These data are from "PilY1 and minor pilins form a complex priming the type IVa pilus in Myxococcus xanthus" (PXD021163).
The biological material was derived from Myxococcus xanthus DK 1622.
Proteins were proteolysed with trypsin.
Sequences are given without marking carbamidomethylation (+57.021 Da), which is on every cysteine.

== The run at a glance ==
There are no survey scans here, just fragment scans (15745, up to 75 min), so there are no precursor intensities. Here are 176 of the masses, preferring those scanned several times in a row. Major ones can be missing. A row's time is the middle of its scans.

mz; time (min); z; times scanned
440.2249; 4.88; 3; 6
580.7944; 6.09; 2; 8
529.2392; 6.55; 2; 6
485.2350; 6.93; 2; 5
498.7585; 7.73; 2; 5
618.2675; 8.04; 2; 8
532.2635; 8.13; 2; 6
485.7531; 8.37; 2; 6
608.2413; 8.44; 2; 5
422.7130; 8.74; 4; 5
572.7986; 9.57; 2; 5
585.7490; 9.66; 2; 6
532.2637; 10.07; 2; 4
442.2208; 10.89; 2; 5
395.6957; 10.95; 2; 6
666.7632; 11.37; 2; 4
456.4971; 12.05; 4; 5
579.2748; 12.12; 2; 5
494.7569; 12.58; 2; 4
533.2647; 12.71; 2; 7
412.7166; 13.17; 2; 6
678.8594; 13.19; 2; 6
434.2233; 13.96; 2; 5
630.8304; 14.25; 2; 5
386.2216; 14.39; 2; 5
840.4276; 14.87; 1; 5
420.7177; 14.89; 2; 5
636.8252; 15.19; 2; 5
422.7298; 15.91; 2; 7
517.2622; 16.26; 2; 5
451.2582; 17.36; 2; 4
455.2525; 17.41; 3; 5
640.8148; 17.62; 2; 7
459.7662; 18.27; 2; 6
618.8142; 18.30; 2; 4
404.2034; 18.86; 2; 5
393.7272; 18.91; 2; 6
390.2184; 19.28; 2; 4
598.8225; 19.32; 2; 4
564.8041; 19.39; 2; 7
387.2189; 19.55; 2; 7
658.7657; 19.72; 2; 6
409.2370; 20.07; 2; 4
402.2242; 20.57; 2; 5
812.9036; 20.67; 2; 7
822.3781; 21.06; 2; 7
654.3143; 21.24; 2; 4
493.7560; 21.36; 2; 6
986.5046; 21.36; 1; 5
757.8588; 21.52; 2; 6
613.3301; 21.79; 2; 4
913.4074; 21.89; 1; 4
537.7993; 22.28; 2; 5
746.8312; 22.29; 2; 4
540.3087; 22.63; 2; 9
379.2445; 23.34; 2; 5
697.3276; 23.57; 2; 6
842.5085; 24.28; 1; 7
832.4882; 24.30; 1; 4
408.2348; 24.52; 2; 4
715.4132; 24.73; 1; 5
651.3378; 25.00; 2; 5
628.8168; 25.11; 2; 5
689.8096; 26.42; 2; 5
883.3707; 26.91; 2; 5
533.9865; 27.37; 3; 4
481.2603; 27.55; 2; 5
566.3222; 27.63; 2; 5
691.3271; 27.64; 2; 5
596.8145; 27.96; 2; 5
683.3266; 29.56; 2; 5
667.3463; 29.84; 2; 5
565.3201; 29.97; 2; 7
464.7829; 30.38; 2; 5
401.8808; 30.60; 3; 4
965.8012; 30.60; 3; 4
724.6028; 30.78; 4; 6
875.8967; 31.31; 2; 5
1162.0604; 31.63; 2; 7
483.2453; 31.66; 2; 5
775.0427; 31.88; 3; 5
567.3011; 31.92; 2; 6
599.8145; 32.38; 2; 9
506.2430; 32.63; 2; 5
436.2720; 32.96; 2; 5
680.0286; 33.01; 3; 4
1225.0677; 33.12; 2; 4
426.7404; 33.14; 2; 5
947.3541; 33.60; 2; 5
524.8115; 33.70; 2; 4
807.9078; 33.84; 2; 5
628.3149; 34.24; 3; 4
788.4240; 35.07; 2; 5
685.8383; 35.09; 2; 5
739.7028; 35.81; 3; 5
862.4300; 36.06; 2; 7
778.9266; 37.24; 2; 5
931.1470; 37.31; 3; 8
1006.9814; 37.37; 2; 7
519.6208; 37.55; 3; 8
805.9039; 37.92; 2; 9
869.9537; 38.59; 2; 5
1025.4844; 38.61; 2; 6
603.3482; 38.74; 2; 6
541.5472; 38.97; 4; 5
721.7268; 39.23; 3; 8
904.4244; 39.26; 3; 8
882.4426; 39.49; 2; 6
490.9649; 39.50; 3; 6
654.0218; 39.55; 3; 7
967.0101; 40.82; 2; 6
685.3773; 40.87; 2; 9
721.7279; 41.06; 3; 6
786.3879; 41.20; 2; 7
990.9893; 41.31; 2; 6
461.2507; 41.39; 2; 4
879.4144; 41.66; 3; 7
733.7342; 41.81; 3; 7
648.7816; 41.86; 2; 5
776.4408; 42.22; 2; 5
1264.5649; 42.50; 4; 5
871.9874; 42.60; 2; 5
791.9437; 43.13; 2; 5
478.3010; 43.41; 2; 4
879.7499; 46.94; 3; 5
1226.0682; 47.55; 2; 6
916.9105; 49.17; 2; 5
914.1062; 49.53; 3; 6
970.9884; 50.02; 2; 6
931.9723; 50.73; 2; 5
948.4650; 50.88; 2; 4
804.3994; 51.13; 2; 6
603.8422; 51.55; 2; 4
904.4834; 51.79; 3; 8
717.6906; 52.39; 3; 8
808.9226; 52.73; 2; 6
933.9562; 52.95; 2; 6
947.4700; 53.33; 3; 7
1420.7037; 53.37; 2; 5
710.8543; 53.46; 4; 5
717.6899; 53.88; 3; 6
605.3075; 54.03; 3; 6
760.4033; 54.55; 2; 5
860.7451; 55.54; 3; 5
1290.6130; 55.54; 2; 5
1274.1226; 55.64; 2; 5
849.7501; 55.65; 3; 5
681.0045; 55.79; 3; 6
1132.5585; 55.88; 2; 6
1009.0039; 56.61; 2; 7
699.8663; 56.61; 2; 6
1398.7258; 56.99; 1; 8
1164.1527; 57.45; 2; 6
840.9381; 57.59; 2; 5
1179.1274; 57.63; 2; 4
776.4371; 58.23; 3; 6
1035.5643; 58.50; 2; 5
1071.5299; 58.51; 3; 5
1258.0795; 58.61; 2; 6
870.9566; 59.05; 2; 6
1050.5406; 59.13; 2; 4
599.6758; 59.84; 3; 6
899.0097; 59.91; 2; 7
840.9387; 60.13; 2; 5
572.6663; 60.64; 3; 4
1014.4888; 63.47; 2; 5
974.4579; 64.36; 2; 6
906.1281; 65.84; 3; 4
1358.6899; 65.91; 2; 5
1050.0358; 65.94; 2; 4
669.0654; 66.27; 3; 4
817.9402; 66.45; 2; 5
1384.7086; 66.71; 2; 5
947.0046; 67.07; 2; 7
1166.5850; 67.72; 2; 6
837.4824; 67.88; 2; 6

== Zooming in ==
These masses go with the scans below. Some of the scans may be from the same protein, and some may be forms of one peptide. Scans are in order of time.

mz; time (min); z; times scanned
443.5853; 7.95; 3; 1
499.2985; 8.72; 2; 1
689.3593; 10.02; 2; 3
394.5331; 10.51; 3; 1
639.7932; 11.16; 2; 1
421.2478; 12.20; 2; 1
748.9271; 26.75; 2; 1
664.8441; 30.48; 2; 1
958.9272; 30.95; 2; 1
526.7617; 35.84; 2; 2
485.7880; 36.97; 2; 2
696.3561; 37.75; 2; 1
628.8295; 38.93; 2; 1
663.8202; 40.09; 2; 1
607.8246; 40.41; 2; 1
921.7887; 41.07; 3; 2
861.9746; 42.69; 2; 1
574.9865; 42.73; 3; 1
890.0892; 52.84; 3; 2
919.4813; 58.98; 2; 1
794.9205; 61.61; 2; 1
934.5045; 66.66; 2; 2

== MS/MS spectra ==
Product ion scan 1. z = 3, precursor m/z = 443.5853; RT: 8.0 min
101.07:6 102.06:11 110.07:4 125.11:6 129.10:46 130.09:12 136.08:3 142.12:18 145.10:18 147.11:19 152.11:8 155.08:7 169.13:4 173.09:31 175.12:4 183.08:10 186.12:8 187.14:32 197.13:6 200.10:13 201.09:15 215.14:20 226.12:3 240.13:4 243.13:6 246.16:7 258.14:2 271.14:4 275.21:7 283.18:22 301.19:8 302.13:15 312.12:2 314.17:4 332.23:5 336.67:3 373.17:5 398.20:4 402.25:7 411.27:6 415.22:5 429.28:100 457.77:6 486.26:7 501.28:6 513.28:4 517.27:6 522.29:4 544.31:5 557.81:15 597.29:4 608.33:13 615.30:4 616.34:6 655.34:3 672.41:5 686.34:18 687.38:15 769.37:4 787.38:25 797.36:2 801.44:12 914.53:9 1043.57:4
Identified fragments:
ion	m/z
y1	147.11
y2	275.21
y3	332.23
y4	429.28
y5	544.31
y6	672.41
y7	801.44
y8	914.53
y8++	457.77
y9	1043.57
y9++	522.29
y10++	557.81
y11++	608.33
b2	215.14
b4	415.22
y1-H2O	129.10
y1-NH3	130.09
y4-H2O	411.27
y9-H2O++	513.28
b2-H2O	197.13
a2	187.14
int(TA-CO)	145.10
int(PG)	155.08
int(TA)	173.09
int(AE-H2O)	183.08
int(GK)	186.12
int(AE)	201.09
int(EK-H2O)	240.13
int(EI)	243.13
int(EK)	258.14
int(PGK)	283.18
int(TAE)	302.13
int(AEI)	314.17
int(EKD)	373.17
int(KDPG)	398.20
int(IEKD)	486.26
imm(E)	102.06
Ranking:
#1 LTAEIEKDPGKK (0.99)

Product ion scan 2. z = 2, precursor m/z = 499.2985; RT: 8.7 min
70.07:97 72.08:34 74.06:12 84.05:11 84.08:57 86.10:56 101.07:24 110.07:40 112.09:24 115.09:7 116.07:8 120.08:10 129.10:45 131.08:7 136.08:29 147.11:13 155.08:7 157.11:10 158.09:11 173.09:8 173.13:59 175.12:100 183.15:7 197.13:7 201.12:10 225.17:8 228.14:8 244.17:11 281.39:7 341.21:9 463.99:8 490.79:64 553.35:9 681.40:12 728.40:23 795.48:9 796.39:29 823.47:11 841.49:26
Identified fragments:
ion	m/z
y1	175.12
y7	728.40
y8	841.49
b5	553.35
b6	681.40
b6++	341.21
b8	823.47
y1-H2O	157.11
y1-NH3	158.09
y2-H2O	228.14
a8	795.48
p-NH3++	490.79
int(LS-CO)	173.13
int(PV)	197.13
int(LS)	201.12
imm(P)	70.07
imm(V)	72.08
imm(Q-NH3)	84.05
imm(L/I)	86.10
imm(Q)	101.07
imm(R-NH3)	112.09
Ranking:
#1 RLSPVQAAR (0.99)

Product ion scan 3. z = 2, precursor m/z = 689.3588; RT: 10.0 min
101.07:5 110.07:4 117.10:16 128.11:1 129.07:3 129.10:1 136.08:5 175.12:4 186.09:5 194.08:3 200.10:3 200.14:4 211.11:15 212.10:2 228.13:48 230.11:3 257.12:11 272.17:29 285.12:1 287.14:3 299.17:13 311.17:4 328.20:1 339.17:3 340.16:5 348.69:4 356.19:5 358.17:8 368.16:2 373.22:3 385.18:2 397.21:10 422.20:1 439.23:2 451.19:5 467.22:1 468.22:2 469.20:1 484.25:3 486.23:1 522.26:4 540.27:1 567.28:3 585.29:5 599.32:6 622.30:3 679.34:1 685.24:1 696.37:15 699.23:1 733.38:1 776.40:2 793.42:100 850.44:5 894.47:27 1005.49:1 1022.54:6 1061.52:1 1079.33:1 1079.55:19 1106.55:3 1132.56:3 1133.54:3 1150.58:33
Identified fragments:
ion	m/z
y1	175.12
y2	272.17
y5	599.32
y6	696.37
y6++	348.69
y7	793.42
y7++	397.21
y8	894.47
y10	1079.55
y10++	540.27
y11	1150.58
b2	228.13
b3	299.17
b4	356.19
b5	484.25
b6	585.29
b11	1106.55
y6-NH3	679.34
y7-NH3	776.40
y8-NH3++	439.23
y9-NH3	1005.49
b2-NH3	211.11
b4-NH3	339.17
b5-NH3	467.22
b6-H2O	567.28
a2	200.14
a4	328.20
int(AG)	129.07
int(GQ)	186.09
int(QA)	200.10
int(QT-H2O)	212.10
int(QT)	230.11
int(QAG)	257.12
int(GQT)	287.14
int(AGQT)	358.17
int(QAGQ)	385.18
int(PPPTE)	522.26
imm(Q)	101.07
Ranking:
#1 VQAGQTPPPTEPR (0.99)

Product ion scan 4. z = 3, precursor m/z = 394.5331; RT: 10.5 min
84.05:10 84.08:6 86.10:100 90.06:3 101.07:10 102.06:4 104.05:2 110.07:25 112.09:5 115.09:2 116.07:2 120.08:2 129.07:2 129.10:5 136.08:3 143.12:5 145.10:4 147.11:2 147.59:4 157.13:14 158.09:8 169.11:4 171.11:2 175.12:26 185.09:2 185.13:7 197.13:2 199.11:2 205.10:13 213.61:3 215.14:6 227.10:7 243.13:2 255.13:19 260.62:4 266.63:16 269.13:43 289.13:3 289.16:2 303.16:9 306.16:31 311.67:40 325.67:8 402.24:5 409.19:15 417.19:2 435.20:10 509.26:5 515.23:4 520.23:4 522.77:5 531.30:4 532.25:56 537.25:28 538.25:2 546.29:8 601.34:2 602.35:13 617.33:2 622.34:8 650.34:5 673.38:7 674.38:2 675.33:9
Identified fragments:
ion	m/z
y1	175.12
y2	306.16
y3	435.20
y4	532.25
y4++	266.63
y8++	522.77
b2++	147.59
b3	409.19
b3++	205.10
b4	537.25
b4++	269.13
b5	650.34
b5++	325.67
y1-NH3	158.09
y2-NH3	289.13
y3-H2O	417.19
y4-NH3	515.23
b4-NH3	520.23
b4-NH3++	260.62
a4	509.26
a5	622.34
int(PE-CO)	199.11
int(PE)	227.10
imm(E-H2O)	84.05
imm(L/I)	86.10
imm(Q)	101.07
imm(E)	102.06
imm(M)	104.05
imm(H)	110.07
imm(R-NH3)	112.09
Ranking:
#1 HRDQLPEMR (0.99)

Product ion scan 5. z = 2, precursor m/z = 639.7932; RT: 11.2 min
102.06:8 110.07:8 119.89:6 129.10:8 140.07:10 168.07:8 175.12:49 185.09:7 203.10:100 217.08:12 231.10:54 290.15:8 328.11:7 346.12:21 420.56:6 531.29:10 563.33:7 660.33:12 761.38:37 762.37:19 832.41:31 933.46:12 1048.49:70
Identified fragments:
ion	m/z
y1	175.12
y2	290.15
y4	531.29
y5	660.33
y6	761.38
y7	832.41
y8	933.46
y9	1048.49
b2	231.10
b3	346.12
b3-H2O	328.11
a2	203.10
int(DT)	217.08
imm(E)	102.06
Ranking:
#1 TEDTATEQLDR (0.99)

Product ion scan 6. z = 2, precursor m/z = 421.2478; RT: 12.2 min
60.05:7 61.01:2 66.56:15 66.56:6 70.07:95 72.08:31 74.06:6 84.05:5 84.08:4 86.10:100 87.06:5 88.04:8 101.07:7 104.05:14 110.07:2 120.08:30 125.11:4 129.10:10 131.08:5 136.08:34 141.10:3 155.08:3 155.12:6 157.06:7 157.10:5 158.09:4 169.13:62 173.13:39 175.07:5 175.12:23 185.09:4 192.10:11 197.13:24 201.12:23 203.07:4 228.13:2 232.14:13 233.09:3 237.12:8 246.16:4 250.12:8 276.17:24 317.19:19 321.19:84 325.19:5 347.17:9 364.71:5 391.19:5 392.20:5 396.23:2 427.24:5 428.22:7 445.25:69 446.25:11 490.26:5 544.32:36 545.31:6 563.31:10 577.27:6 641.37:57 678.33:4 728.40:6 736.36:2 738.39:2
Identified fragments:
ion	m/z
y1	175.12
y2	246.16
y3	317.19
y4	445.25
y5	544.32
y6	641.37
y6++	321.19
y7	728.40
y7++	364.71
b2	201.12
y1-NH3	158.09
y4-H2O	427.24
y4-NH3	428.22
a2	173.13
int(SP-CO)	157.10
int(PV-CO)	169.13
int(SP)	185.09
int(PV)	197.13
int(VQ)	228.13
int(PVQ)	325.19
int(PVQA)	396.23
imm(S)	60.05
imm(P)	70.07
imm(V)	72.08
imm(Q-NH3)	84.05
imm(L/I)	86.10
imm(Q)	101.07
Ranking:
#1 LSPVQAAR (0.99)

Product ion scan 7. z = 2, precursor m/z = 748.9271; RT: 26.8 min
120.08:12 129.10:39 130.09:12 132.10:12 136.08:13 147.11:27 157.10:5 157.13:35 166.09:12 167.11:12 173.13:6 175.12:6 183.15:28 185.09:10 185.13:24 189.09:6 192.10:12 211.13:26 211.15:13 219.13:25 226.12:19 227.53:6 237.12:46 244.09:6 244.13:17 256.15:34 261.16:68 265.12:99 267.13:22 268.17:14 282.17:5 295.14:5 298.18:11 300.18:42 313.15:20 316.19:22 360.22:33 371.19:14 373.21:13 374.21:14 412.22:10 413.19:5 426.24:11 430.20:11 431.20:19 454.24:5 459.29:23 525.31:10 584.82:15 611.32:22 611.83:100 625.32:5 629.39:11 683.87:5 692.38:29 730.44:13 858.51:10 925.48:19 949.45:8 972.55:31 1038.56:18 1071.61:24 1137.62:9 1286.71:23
Identified fragments:
ion	m/z
y1	147.11
y2	261.16
y3	360.22
y4	459.29
y6	629.39
y7	730.44
y8	858.51
y9	972.55
y10	1071.61
y12	1286.71
y13++	692.38
b2	211.15
b3	298.18
b4	426.24
b5	525.31
b9	925.48
b10	1038.56
b11	1137.62
y1-H2O	129.10
y1-NH3	130.09
y2-NH3	244.13
y13-NH3++	683.87
a2	183.15
Ranking:
#1 LPSQVNQTGIVVNK (0.99)

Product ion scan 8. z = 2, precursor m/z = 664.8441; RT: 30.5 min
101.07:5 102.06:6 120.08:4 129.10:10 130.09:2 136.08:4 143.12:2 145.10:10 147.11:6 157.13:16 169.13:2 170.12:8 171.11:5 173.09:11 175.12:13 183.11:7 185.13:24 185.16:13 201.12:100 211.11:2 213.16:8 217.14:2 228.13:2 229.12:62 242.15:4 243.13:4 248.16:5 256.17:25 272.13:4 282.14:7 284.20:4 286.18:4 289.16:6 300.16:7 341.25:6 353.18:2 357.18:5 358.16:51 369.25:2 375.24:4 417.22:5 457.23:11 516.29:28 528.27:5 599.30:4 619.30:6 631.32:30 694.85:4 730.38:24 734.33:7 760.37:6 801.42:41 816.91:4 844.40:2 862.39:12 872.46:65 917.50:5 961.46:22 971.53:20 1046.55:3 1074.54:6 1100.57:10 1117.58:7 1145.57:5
Identified fragments:
ion	m/z
y1	175.12
y2	289.16
y3	417.22
y4	516.29
y5	631.32
y6	730.38
y7	801.42
y8	872.46
y9	971.53
y10	1100.57
b2	229.12
b3	358.16
b4	457.23
b5	528.27
b6	599.30
y2-NH3	272.13
b2-H2O	211.11
a2	201.12
int(VA-CO)	143.12
int(VA)	171.11
int(VQ)	228.13
int(VAA)	242.15
int(IE)	243.13
int(EVA-H2O)	282.14
int(EVA)	300.16
int(AAVD)	357.18
imm(Q)	101.07
imm(E)	102.06
Ranking:
#1 DIEVAAVDVQNR (0.99)

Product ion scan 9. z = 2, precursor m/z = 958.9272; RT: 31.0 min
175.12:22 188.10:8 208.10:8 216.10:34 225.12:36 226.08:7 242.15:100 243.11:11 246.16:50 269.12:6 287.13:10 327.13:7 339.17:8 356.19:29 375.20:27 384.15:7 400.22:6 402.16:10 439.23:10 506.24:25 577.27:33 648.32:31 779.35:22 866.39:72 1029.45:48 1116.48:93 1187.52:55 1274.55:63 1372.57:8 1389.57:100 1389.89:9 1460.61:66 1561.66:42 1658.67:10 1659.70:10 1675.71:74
Identified fragments:
ion	m/z
y1	175.12
y2	246.16
y3	375.20
y4	506.24
y5	577.27
y6	648.32
y7	779.35
y8	866.39
y9	1029.45
y10	1116.48
y11	1187.52
y12	1274.55
y13	1389.57
y14	1460.61
y15	1561.66
y16	1675.71
b2	242.15
b3	356.19
y16-NH3	1658.67
b2-NH3	225.12
b3-NH3	339.17
b4-H2O	439.23
int(NT-CO)	188.10
int(NT)	216.10
int(QN)	243.11
int(NTA)	287.13
int(NTAD)	402.16
Ranking:
#1 LQNTADSASYSMAAMEAR (0.99)

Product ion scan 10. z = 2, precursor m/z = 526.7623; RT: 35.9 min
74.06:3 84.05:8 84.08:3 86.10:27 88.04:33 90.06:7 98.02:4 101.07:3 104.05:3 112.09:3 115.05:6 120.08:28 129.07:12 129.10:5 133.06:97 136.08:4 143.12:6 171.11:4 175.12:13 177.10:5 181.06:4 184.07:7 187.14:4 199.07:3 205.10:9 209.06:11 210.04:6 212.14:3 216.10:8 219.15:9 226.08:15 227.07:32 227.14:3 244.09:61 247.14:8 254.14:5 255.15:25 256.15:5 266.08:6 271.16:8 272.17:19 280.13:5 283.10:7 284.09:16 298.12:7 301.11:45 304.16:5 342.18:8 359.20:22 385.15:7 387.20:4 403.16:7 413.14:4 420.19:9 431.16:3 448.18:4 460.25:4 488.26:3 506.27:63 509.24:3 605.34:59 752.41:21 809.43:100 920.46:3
Identified fragments:
ion	m/z
y1	175.12
y2	272.17
y3	359.20
y4	506.27
y5	605.34
y6	752.41
y7	809.43
b2	244.09
b3	301.11
b4	448.18
y2-NH3	255.15
y3-NH3	342.18
y4-H2O	488.26
y8-NH3	920.46
y8-H2O++	460.25
b2-H2O	226.08
b2-NH3	227.07
b3-H2O	283.10
b3-NH3	284.09
b4-NH3	431.16
a1	88.04
a2	216.10
a4	420.19
int(GF-CO)	177.10
int(GF)	205.10
int(FV-CO)	219.15
int(FV)	247.14
int(GFV)	304.16
imm(Q-NH3)	84.05
imm(Q)	101.07
imm(R-NH3)	112.09
imm(F)	120.08
Ranking:
#1 DQGFVFSPR (0.99)

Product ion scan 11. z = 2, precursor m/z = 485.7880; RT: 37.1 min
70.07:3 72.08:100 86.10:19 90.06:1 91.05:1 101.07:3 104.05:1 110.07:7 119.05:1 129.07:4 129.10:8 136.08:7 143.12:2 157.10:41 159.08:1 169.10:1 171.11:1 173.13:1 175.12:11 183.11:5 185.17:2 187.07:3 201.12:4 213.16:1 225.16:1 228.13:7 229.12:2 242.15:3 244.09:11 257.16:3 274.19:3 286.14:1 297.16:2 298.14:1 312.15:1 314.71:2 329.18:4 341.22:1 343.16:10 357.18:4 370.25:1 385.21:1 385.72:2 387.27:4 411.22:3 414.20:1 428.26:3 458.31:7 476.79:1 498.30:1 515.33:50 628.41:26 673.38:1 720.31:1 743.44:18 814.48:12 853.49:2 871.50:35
Identified fragments:
ion	m/z
y1	175.12
y2	274.19
y3	387.27
y4	458.31
y5	515.33
y6	628.41
y6++	314.71
y7	743.44
y8	814.48
y9	871.50
b2	157.10
b3	228.13
b4	343.16
y2-NH3	257.16
y3-NH3	370.25
y5-NH3	498.30
y9-H2O	853.49
a2	129.10
p-H2O++	476.79
int(GA-CO)	101.07
int(GA)	129.07
int(LG-CO)	143.12
int(AD-CO)	159.08
int(LG)	171.11
int(LV-CO)	185.17
int(AD)	187.07
int(DL-CO)	201.12
int(LV)	213.16
int(DL)	229.12
int(LGA)	242.15
int(GAD)	244.09
int(DLG)	286.14
int(GALV)	341.22
int(GADL)	357.18
imm(V)	72.08
imm(L/I)	86.10
Ranking:
#1 VGADLGALVR (0.99)

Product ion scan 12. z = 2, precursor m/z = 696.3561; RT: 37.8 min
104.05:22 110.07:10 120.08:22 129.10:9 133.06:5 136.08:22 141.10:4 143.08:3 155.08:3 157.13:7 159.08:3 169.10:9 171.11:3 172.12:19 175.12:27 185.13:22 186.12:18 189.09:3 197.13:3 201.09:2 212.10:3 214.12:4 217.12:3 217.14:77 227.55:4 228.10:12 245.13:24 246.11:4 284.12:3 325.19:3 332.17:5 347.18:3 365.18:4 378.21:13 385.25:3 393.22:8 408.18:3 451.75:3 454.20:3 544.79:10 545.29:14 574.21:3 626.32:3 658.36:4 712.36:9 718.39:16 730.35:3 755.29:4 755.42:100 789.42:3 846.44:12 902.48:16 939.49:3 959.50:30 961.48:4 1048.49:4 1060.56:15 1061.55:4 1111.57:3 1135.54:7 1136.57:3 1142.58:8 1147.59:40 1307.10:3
Identified fragments:
ion	m/z
y1	175.12
y6	658.36
y7	755.42
y7++	378.21
y8	902.48
y8++	451.75
y9	959.50
y10	1060.56
y11	1147.59
b2	245.13
b3	332.17
a2	217.14
int(AI-CO)	157.13
int(TG)	159.08
int(AI)	185.13
int(ST)	189.09
int(PN)	212.10
int(STG-H2O)	228.10
int(STG)	246.11
imm(M)	104.05
imm(F)	120.08
Ranking:
#1 MLSTGFPNANAIR (0.50)
#2 MLSTGFPNANALR (0.50)
Mass alone cannot separate the I and L versions.

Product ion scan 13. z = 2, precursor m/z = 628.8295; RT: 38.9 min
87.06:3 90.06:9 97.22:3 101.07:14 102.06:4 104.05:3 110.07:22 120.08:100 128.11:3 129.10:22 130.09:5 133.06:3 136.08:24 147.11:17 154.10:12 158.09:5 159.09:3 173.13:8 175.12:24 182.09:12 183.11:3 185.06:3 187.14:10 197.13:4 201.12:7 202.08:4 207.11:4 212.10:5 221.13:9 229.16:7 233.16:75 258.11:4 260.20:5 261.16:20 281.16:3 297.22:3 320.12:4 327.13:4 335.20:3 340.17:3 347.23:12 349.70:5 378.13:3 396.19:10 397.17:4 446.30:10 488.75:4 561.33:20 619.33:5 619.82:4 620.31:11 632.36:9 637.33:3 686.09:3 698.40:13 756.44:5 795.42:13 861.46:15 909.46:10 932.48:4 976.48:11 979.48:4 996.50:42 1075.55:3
Identified fragments:
ion	m/z
y1	147.11
y2	260.20
y3	347.23
y4	446.30
y5++	281.16
y6	632.36
y7	795.42
y8	909.46
y9	996.50
b2	261.16
y1-H2O	129.10
y1-NH3	130.09
y9-NH3	979.48
a2	233.16
p-H2O++	619.82
p-NH3++	620.31
int(LS-CO)	173.13
int(LS-H2O)	183.11
int(LS)	201.12
int(SN)	202.08
imm(N)	87.06
imm(F)	120.08
imm(Y)	136.08
Ranking:
#1 FLSNYADVSLK (0.99)

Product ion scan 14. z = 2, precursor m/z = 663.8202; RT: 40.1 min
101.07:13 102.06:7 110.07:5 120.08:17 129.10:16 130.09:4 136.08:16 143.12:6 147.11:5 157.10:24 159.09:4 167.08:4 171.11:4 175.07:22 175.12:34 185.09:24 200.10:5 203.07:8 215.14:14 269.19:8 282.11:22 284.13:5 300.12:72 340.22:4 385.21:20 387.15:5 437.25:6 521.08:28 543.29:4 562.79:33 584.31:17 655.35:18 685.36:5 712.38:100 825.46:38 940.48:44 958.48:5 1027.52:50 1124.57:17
Identified fragments:
ion	m/z
y1	175.12
y3	437.25
y4	584.31
y5	655.35
y6	712.38
y7	825.46
y8	940.48
y9	1027.52
y10	1124.57
y10++	562.79
b2	203.07
b3	300.12
b4	387.15
b3-H2O	282.11
a2	175.07
int(IG-CO)	143.12
int(SP-CO)	157.10
int(SP-H2O)	167.08
int(IG)	171.11
int(SP)	185.09
imm(F)	120.08
imm(Y)	136.08
Ranking:
#1 DSPSDIGAFYVR (0.99)

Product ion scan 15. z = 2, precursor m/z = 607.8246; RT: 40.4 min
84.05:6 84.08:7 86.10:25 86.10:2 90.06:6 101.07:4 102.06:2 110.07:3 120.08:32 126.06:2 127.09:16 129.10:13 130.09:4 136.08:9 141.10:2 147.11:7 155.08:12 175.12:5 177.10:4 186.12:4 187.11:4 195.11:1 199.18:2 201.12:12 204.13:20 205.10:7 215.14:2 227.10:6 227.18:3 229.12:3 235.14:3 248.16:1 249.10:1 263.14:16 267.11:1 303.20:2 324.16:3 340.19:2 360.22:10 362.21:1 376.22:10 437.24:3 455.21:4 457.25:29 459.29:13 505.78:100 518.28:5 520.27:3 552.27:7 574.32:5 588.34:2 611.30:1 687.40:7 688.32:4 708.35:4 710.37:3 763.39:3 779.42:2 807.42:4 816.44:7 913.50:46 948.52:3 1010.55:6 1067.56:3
Identified fragments:
ion	m/z
y1	147.11
y2	204.13
y3	303.20
y4	360.22
y5	459.29
y6	574.32
y7	687.40
y8	816.44
y9	913.50
y9++	457.25
y10	1010.55
y10++	505.78
b2	205.10
y1-H2O	129.10
y1-NH3	130.09
y2-H2O	186.12
y2-NH3	187.11
a2	177.10
int(GP-CO)	127.09
int(GP)	155.08
int(PP)	195.11
int(ID-CO)	201.12
int(PE)	227.10
int(ID)	229.12
int(PPE)	324.16
int(PEI)	340.19
int(PPEI)	437.24
int(PEID)	455.21
int(PPEID)	552.27
int(PEIDVG)	611.30
imm(E-H2O)	84.05
imm(K-NH3)	84.08
imm(L/I)	86.10
imm(E)	102.06
imm(F)	120.08
Ranking:
#1 FGPPEIDVGVGK (0.99)

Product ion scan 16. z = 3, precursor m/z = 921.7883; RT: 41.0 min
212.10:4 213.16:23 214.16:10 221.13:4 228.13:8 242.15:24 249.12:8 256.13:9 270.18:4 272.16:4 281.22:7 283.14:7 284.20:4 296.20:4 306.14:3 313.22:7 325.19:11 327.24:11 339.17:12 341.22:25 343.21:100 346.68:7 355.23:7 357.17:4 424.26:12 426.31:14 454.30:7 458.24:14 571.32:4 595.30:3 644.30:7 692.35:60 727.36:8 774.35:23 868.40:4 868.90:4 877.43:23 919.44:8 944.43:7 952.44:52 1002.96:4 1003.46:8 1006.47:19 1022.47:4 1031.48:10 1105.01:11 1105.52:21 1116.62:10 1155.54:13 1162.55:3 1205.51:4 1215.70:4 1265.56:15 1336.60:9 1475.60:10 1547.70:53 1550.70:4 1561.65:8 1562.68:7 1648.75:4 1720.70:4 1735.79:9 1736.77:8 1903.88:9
Identified fragments:
ion	m/z
y3	343.21
y4	458.24
y5	595.30
y6	692.35
y6++	346.68
y8	877.43
y9	1006.47
y11	1265.56
y12	1336.60
y14	1547.70
y14++	774.35
y15	1648.75
y16	1735.79
y16++	868.40
y18	1903.88
y18++	952.44
y19++	1002.96
y20++	1031.48
y21++	1105.01
y22++	1155.54
b2	213.16
b3	284.20
b4	341.22
b5	454.30
y20-H2O++	1022.47
a4	313.22
a5	426.31
int(PN)	212.10
int(TF-CO)	221.13
int(LAG)	242.15
int(TF)	249.12
int(GTP)	256.13
int(GLT)	272.16
int(PNA)	283.14
int(TFG)	306.14
int(LAGL)	355.23
int(TPAS)	357.17
y16++ isotope	868.90
y19++ isotope	1003.46
Ranking:
#1 VLAGLTFGTPASTPNACVEGQPHDPAR (0.99)

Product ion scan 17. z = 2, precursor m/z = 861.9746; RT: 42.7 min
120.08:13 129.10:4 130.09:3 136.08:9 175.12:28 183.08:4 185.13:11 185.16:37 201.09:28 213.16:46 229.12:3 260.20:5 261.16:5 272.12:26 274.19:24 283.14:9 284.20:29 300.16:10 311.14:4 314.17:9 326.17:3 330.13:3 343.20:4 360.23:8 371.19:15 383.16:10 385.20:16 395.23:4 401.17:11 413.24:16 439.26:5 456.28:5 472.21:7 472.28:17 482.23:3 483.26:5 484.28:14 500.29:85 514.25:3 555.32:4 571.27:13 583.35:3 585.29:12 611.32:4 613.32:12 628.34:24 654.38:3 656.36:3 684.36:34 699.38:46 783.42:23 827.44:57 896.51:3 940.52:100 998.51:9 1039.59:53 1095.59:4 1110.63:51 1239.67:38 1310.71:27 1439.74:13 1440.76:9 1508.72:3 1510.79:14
Identified fragments:
ion	m/z
y1	175.12
y2	274.19
y4	500.29
y5	628.34
y6	699.38
y7	827.44
y8	940.52
y9	1039.59
y10	1110.63
y11	1239.67
y12	1310.71
y13	1439.74
y14	1510.79
b2	213.16
b3	284.20
b4	413.24
b5	484.28
b6	613.32
b7	684.36
b8	783.42
b9	896.51
y4-NH3	483.26
y5-NH3	611.32
b4-H2O	395.23
a2	185.16
a5	456.28
a7	656.36
int(AE-H2O)	183.08
int(LA)	185.13
int(AE)	201.09
int(EV)	229.12
int(AEA)	272.12
int(EAV)	300.16
int(LAE)	314.17
int(PEV)	326.17
int(EAE)	330.13
int(AEAV)	371.19
int(AEAE)	401.17
Ranking:
#1 VLAEAEAVLQAQPEVR (0.99)

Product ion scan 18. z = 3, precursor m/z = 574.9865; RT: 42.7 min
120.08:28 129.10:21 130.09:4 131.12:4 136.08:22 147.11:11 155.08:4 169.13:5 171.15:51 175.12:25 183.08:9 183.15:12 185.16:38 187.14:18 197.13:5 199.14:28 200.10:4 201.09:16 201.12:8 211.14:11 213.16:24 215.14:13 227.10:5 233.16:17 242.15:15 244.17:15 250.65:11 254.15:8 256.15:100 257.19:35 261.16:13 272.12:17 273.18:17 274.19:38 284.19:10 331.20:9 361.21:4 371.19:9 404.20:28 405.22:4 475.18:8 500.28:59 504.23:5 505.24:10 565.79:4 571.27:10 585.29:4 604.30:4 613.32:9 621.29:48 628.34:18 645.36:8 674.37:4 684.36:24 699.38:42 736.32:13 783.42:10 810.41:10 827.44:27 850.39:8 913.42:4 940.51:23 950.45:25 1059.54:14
The same neutral mass as scan 17, in a different charge state and at about the same time. The peaks in common include scan 17's b8, y1, y2, y4, y5, y6, y7 and y8.
Identified fragments:
ion	m/z
y1	175.12
y2	274.19
y4	500.28
y4++	250.65
y5	628.34
y6	699.38
y7	827.44
y8	940.51
b2	213.16
b6	613.32
b7	684.36
b8	783.42
y7-NH3	810.41
y7-H2O++	405.22
a2	185.16
int(AEA)	272.12
int(AEAV)	371.19
Ranking:
#1 VLAEAEAVLQAQPEVR (0.99)

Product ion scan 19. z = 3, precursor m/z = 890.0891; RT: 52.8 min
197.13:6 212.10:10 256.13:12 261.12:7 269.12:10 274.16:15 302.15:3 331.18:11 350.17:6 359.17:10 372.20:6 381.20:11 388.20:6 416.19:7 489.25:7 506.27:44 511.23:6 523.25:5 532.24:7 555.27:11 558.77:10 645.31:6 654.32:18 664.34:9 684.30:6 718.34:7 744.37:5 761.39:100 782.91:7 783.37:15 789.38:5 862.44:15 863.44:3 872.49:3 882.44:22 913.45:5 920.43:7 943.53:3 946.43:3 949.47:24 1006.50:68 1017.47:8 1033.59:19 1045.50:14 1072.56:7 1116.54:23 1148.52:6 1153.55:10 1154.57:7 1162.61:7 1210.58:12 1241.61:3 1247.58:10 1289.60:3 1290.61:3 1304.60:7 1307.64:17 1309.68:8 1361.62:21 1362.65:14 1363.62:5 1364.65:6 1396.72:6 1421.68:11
Identified fragments:
ion	m/z
y4	506.27
y6	664.34
y7	761.39
y7++	381.20
y8	862.44
y9	949.47
y10	1006.50
y12	1210.58
y13	1307.64
y14	1364.65
y15	1421.68
b2	197.13
b8	783.37
b9	882.44
b10	1045.50
b11	1116.54
b12	1247.58
b13	1304.60
b14	1361.62
y4-NH3	489.25
y7-NH3	744.37
y7-H2O++	372.20
y13-NH3	1290.61
y13-H2O++	645.31
int(GGP)	212.10
int(TPG)	256.13
int(GGPG)	269.12
int(PGF)	302.15
int(GPGF)	359.17
Ranking:
#1 VPMPAGTEVYAMGGPGFGSTPGTPSFR (0.98)

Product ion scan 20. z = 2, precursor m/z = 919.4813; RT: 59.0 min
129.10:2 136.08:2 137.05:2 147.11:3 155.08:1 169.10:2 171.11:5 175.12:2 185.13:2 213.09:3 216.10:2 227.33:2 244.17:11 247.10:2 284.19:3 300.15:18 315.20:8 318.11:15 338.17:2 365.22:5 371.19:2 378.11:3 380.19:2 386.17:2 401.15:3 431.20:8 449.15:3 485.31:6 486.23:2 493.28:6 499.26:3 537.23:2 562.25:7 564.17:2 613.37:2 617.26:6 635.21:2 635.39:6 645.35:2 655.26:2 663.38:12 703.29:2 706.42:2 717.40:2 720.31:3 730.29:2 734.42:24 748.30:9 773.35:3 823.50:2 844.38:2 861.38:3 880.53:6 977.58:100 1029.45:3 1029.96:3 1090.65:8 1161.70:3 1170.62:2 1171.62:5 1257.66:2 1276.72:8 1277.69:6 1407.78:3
Identified fragments:
ion	m/z
y1	147.11
y2	244.17
y3	315.20
y5	485.31
y6	613.37
y8	823.50
y9	880.53
y10	977.58
y11	1090.65
y12	1161.70
y13	1276.72
y14	1407.78
b2	171.11
b3	300.15
b4	431.20
b7	748.30
b8	861.38
y1-H2O	129.10
b7-H2O	730.29
a7	720.31
int(PG)	155.08
int(AP)	169.10
int(AL)	185.13
int(GEM)	318.11
int(LPGP)	365.22
int(MMD)	378.11
int(GEMM)	449.15
int(PGPLQ)	493.28
Ranking:
#1 IGEMMDALPGPLQGIAPK (0.99)

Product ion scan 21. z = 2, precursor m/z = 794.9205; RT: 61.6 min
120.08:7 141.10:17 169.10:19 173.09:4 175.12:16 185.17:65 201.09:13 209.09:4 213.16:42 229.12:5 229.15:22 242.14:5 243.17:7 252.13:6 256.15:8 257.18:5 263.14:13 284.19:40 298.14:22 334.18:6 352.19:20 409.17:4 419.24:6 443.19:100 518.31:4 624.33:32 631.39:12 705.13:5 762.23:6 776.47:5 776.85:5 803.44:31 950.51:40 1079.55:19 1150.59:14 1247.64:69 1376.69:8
Identified fragments:
ion	m/z
y1	175.12
y3	419.24
y4	518.31
y5	631.39
y7	803.44
y8	950.51
y9	1079.55
y10	1150.59
y11	1247.64
y11++	624.33
y12	1376.69
b2	213.16
a2	185.17
int(PA-CO)	141.10
int(PA)	169.10
int(AE-CO)	173.09
int(AE)	201.09
int(VE)	229.12
int(EPA)	298.14
imm(F)	120.08
Ranking:
#1 LVEPAEFGDIVLMR (0.99)

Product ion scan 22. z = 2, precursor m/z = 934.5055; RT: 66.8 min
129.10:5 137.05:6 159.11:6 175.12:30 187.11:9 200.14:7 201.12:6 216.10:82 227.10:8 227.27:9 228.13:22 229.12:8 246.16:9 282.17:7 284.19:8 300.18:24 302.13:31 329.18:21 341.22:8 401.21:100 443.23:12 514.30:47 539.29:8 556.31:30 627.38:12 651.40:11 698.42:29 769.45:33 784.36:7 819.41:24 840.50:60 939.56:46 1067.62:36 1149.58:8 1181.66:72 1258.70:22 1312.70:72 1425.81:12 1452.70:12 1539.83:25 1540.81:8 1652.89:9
Identified fragments:
ion	m/z
y1	175.12
y3	401.21
y4	514.30
y5	627.38
y6	698.42
y7	769.45
y8	840.50
y9	939.56
y10	1067.62
y11	1181.66
y12	1312.70
y13	1425.81
y14	1539.83
y15	1652.89
b2	216.10
b3	329.18
b4	443.23
b5	556.31
b5-NH3	539.29
b7-NH3	784.36
int(LN-CO)	200.14
int(PE)	227.10
int(LN)	228.13
int(LNL)	341.22
Ranking:
#1 SQLNLMNQVAAAILPER (0.99)

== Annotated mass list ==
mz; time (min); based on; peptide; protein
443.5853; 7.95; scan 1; LTAEIEKDPGKK; Biopolymer transport protein, ExbD/TolR family (Q1DCB9)
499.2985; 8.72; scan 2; RLSPVQAAR; Efflux transporter, HAE1 family, inner membrane component (Q1D2D6)
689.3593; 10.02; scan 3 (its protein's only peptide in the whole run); VQAGQTPPPTEPR; Uncharacterized protein (Q1DF28) (rests on one peptide)
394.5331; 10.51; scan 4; HRDQLPEMR; DNA-binding protein (Q1CWW2)
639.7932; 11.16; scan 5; TEDTATEQLDR; Uncharacterized protein (Q1DE44)
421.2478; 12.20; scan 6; LSPVQAAR; Efflux transporter, HAE1 family, inner membrane component (Q1D2D6)
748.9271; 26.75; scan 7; LPSQVNQTGIVVNK; Efflux transporter, HAE1 family, inner membrane component (Q1D2D6)
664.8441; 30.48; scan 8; DIEVAAVDVQNR; Efflux transporter, HAE1 family, inner membrane component (Q1D2D6)
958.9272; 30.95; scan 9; LQNTADSASYSMAAMEAR; Putative Flp pilus-assembly TadG-like N-terminal domain-containing protein (Q1D3E8)
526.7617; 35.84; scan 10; DQGFVFSPR; OmpA domain protein (Q1D2C6)
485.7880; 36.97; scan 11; VGADLGALVR; OmpA domain protein (Q1D2C6)
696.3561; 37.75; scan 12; MLSTGFPNANAIR (I or L uncertain); Putative Flp pilus-assembly TadG-like N-terminal domain-containing protein (Q1D3E8)
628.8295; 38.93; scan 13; FLSNYADVSLK; Efflux transporter, HAE1 family, inner membrane component (Q1D2D6)
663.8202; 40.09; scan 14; DSPSDIGAFYVR; Efflux transporter, HAE1 family, inner membrane component (Q1D2D6)
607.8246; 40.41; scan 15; FGPPEIDVGVGK; Putative Flp pilus-assembly TadG-like N-terminal domain-containing protein (Q1D3E8)
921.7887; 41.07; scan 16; VLAGLTFGTPASTPNACVEGQPHDPAR; OmpA domain protein (Q1D2C6)
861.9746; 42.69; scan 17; VLAEAEAVLQAQPEVR; Efflux transporter, HAE1 family, inner membrane component (Q1D2D6)
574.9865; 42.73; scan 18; VLAEAEAVLQAQPEVR; Efflux transporter, HAE1 family, inner membrane component (Q1D2D6)
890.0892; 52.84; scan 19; VPMPAGTEVYAMGGPGFGSTPGTPSFR; OmpA domain protein (Q1D2C6)
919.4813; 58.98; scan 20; IGEMMDALPGPLQGIAPK; Putative Flp pilus-assembly TadG-like N-terminal domain-containing protein (Q1D3E8)
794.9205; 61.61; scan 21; LVEPAEFGDIVLMR; Efflux transporter, HAE1 family, inner membrane component (Q1D2D6)
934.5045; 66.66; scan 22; SQLNLMNQVAAAILPER; DNA-binding protein (Q1CWW2)

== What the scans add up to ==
- Scans 2, 6, 7, 8, 13, 14, 17, 18 and 21: 8 peptides of Efflux transporter, HAE1 family, inner membrane component (MXAN_5032, Q1D2D6). These scans cover residues 100-111, 119-132, 154-164, 242-255, 426-434, 587-602 and 776-787 of its 1048 residues.
- Scans 4 and 22: 2 peptides of DNA-binding protein (MXAN_6998, Q1CWW2). These scans cover residues 130-138 and 150-166 of its 166 residues.
- Scans 9, 12, 15 and 20: 4 peptides of Putative Flp pilus-assembly TadG-like N-terminal domain-containing protein (MXAN_4659, Q1D3E8). These scans cover residues 48-65, 342-354, 396-407 and 673-690 of its 694 residues.
- Scans 10, 11, 16 and 19: 4 peptides of OmpA domain protein (MXAN_5042, Q1D2C6). These scans cover residues 200-208, 221-230 and 291-344 of its 640 residues.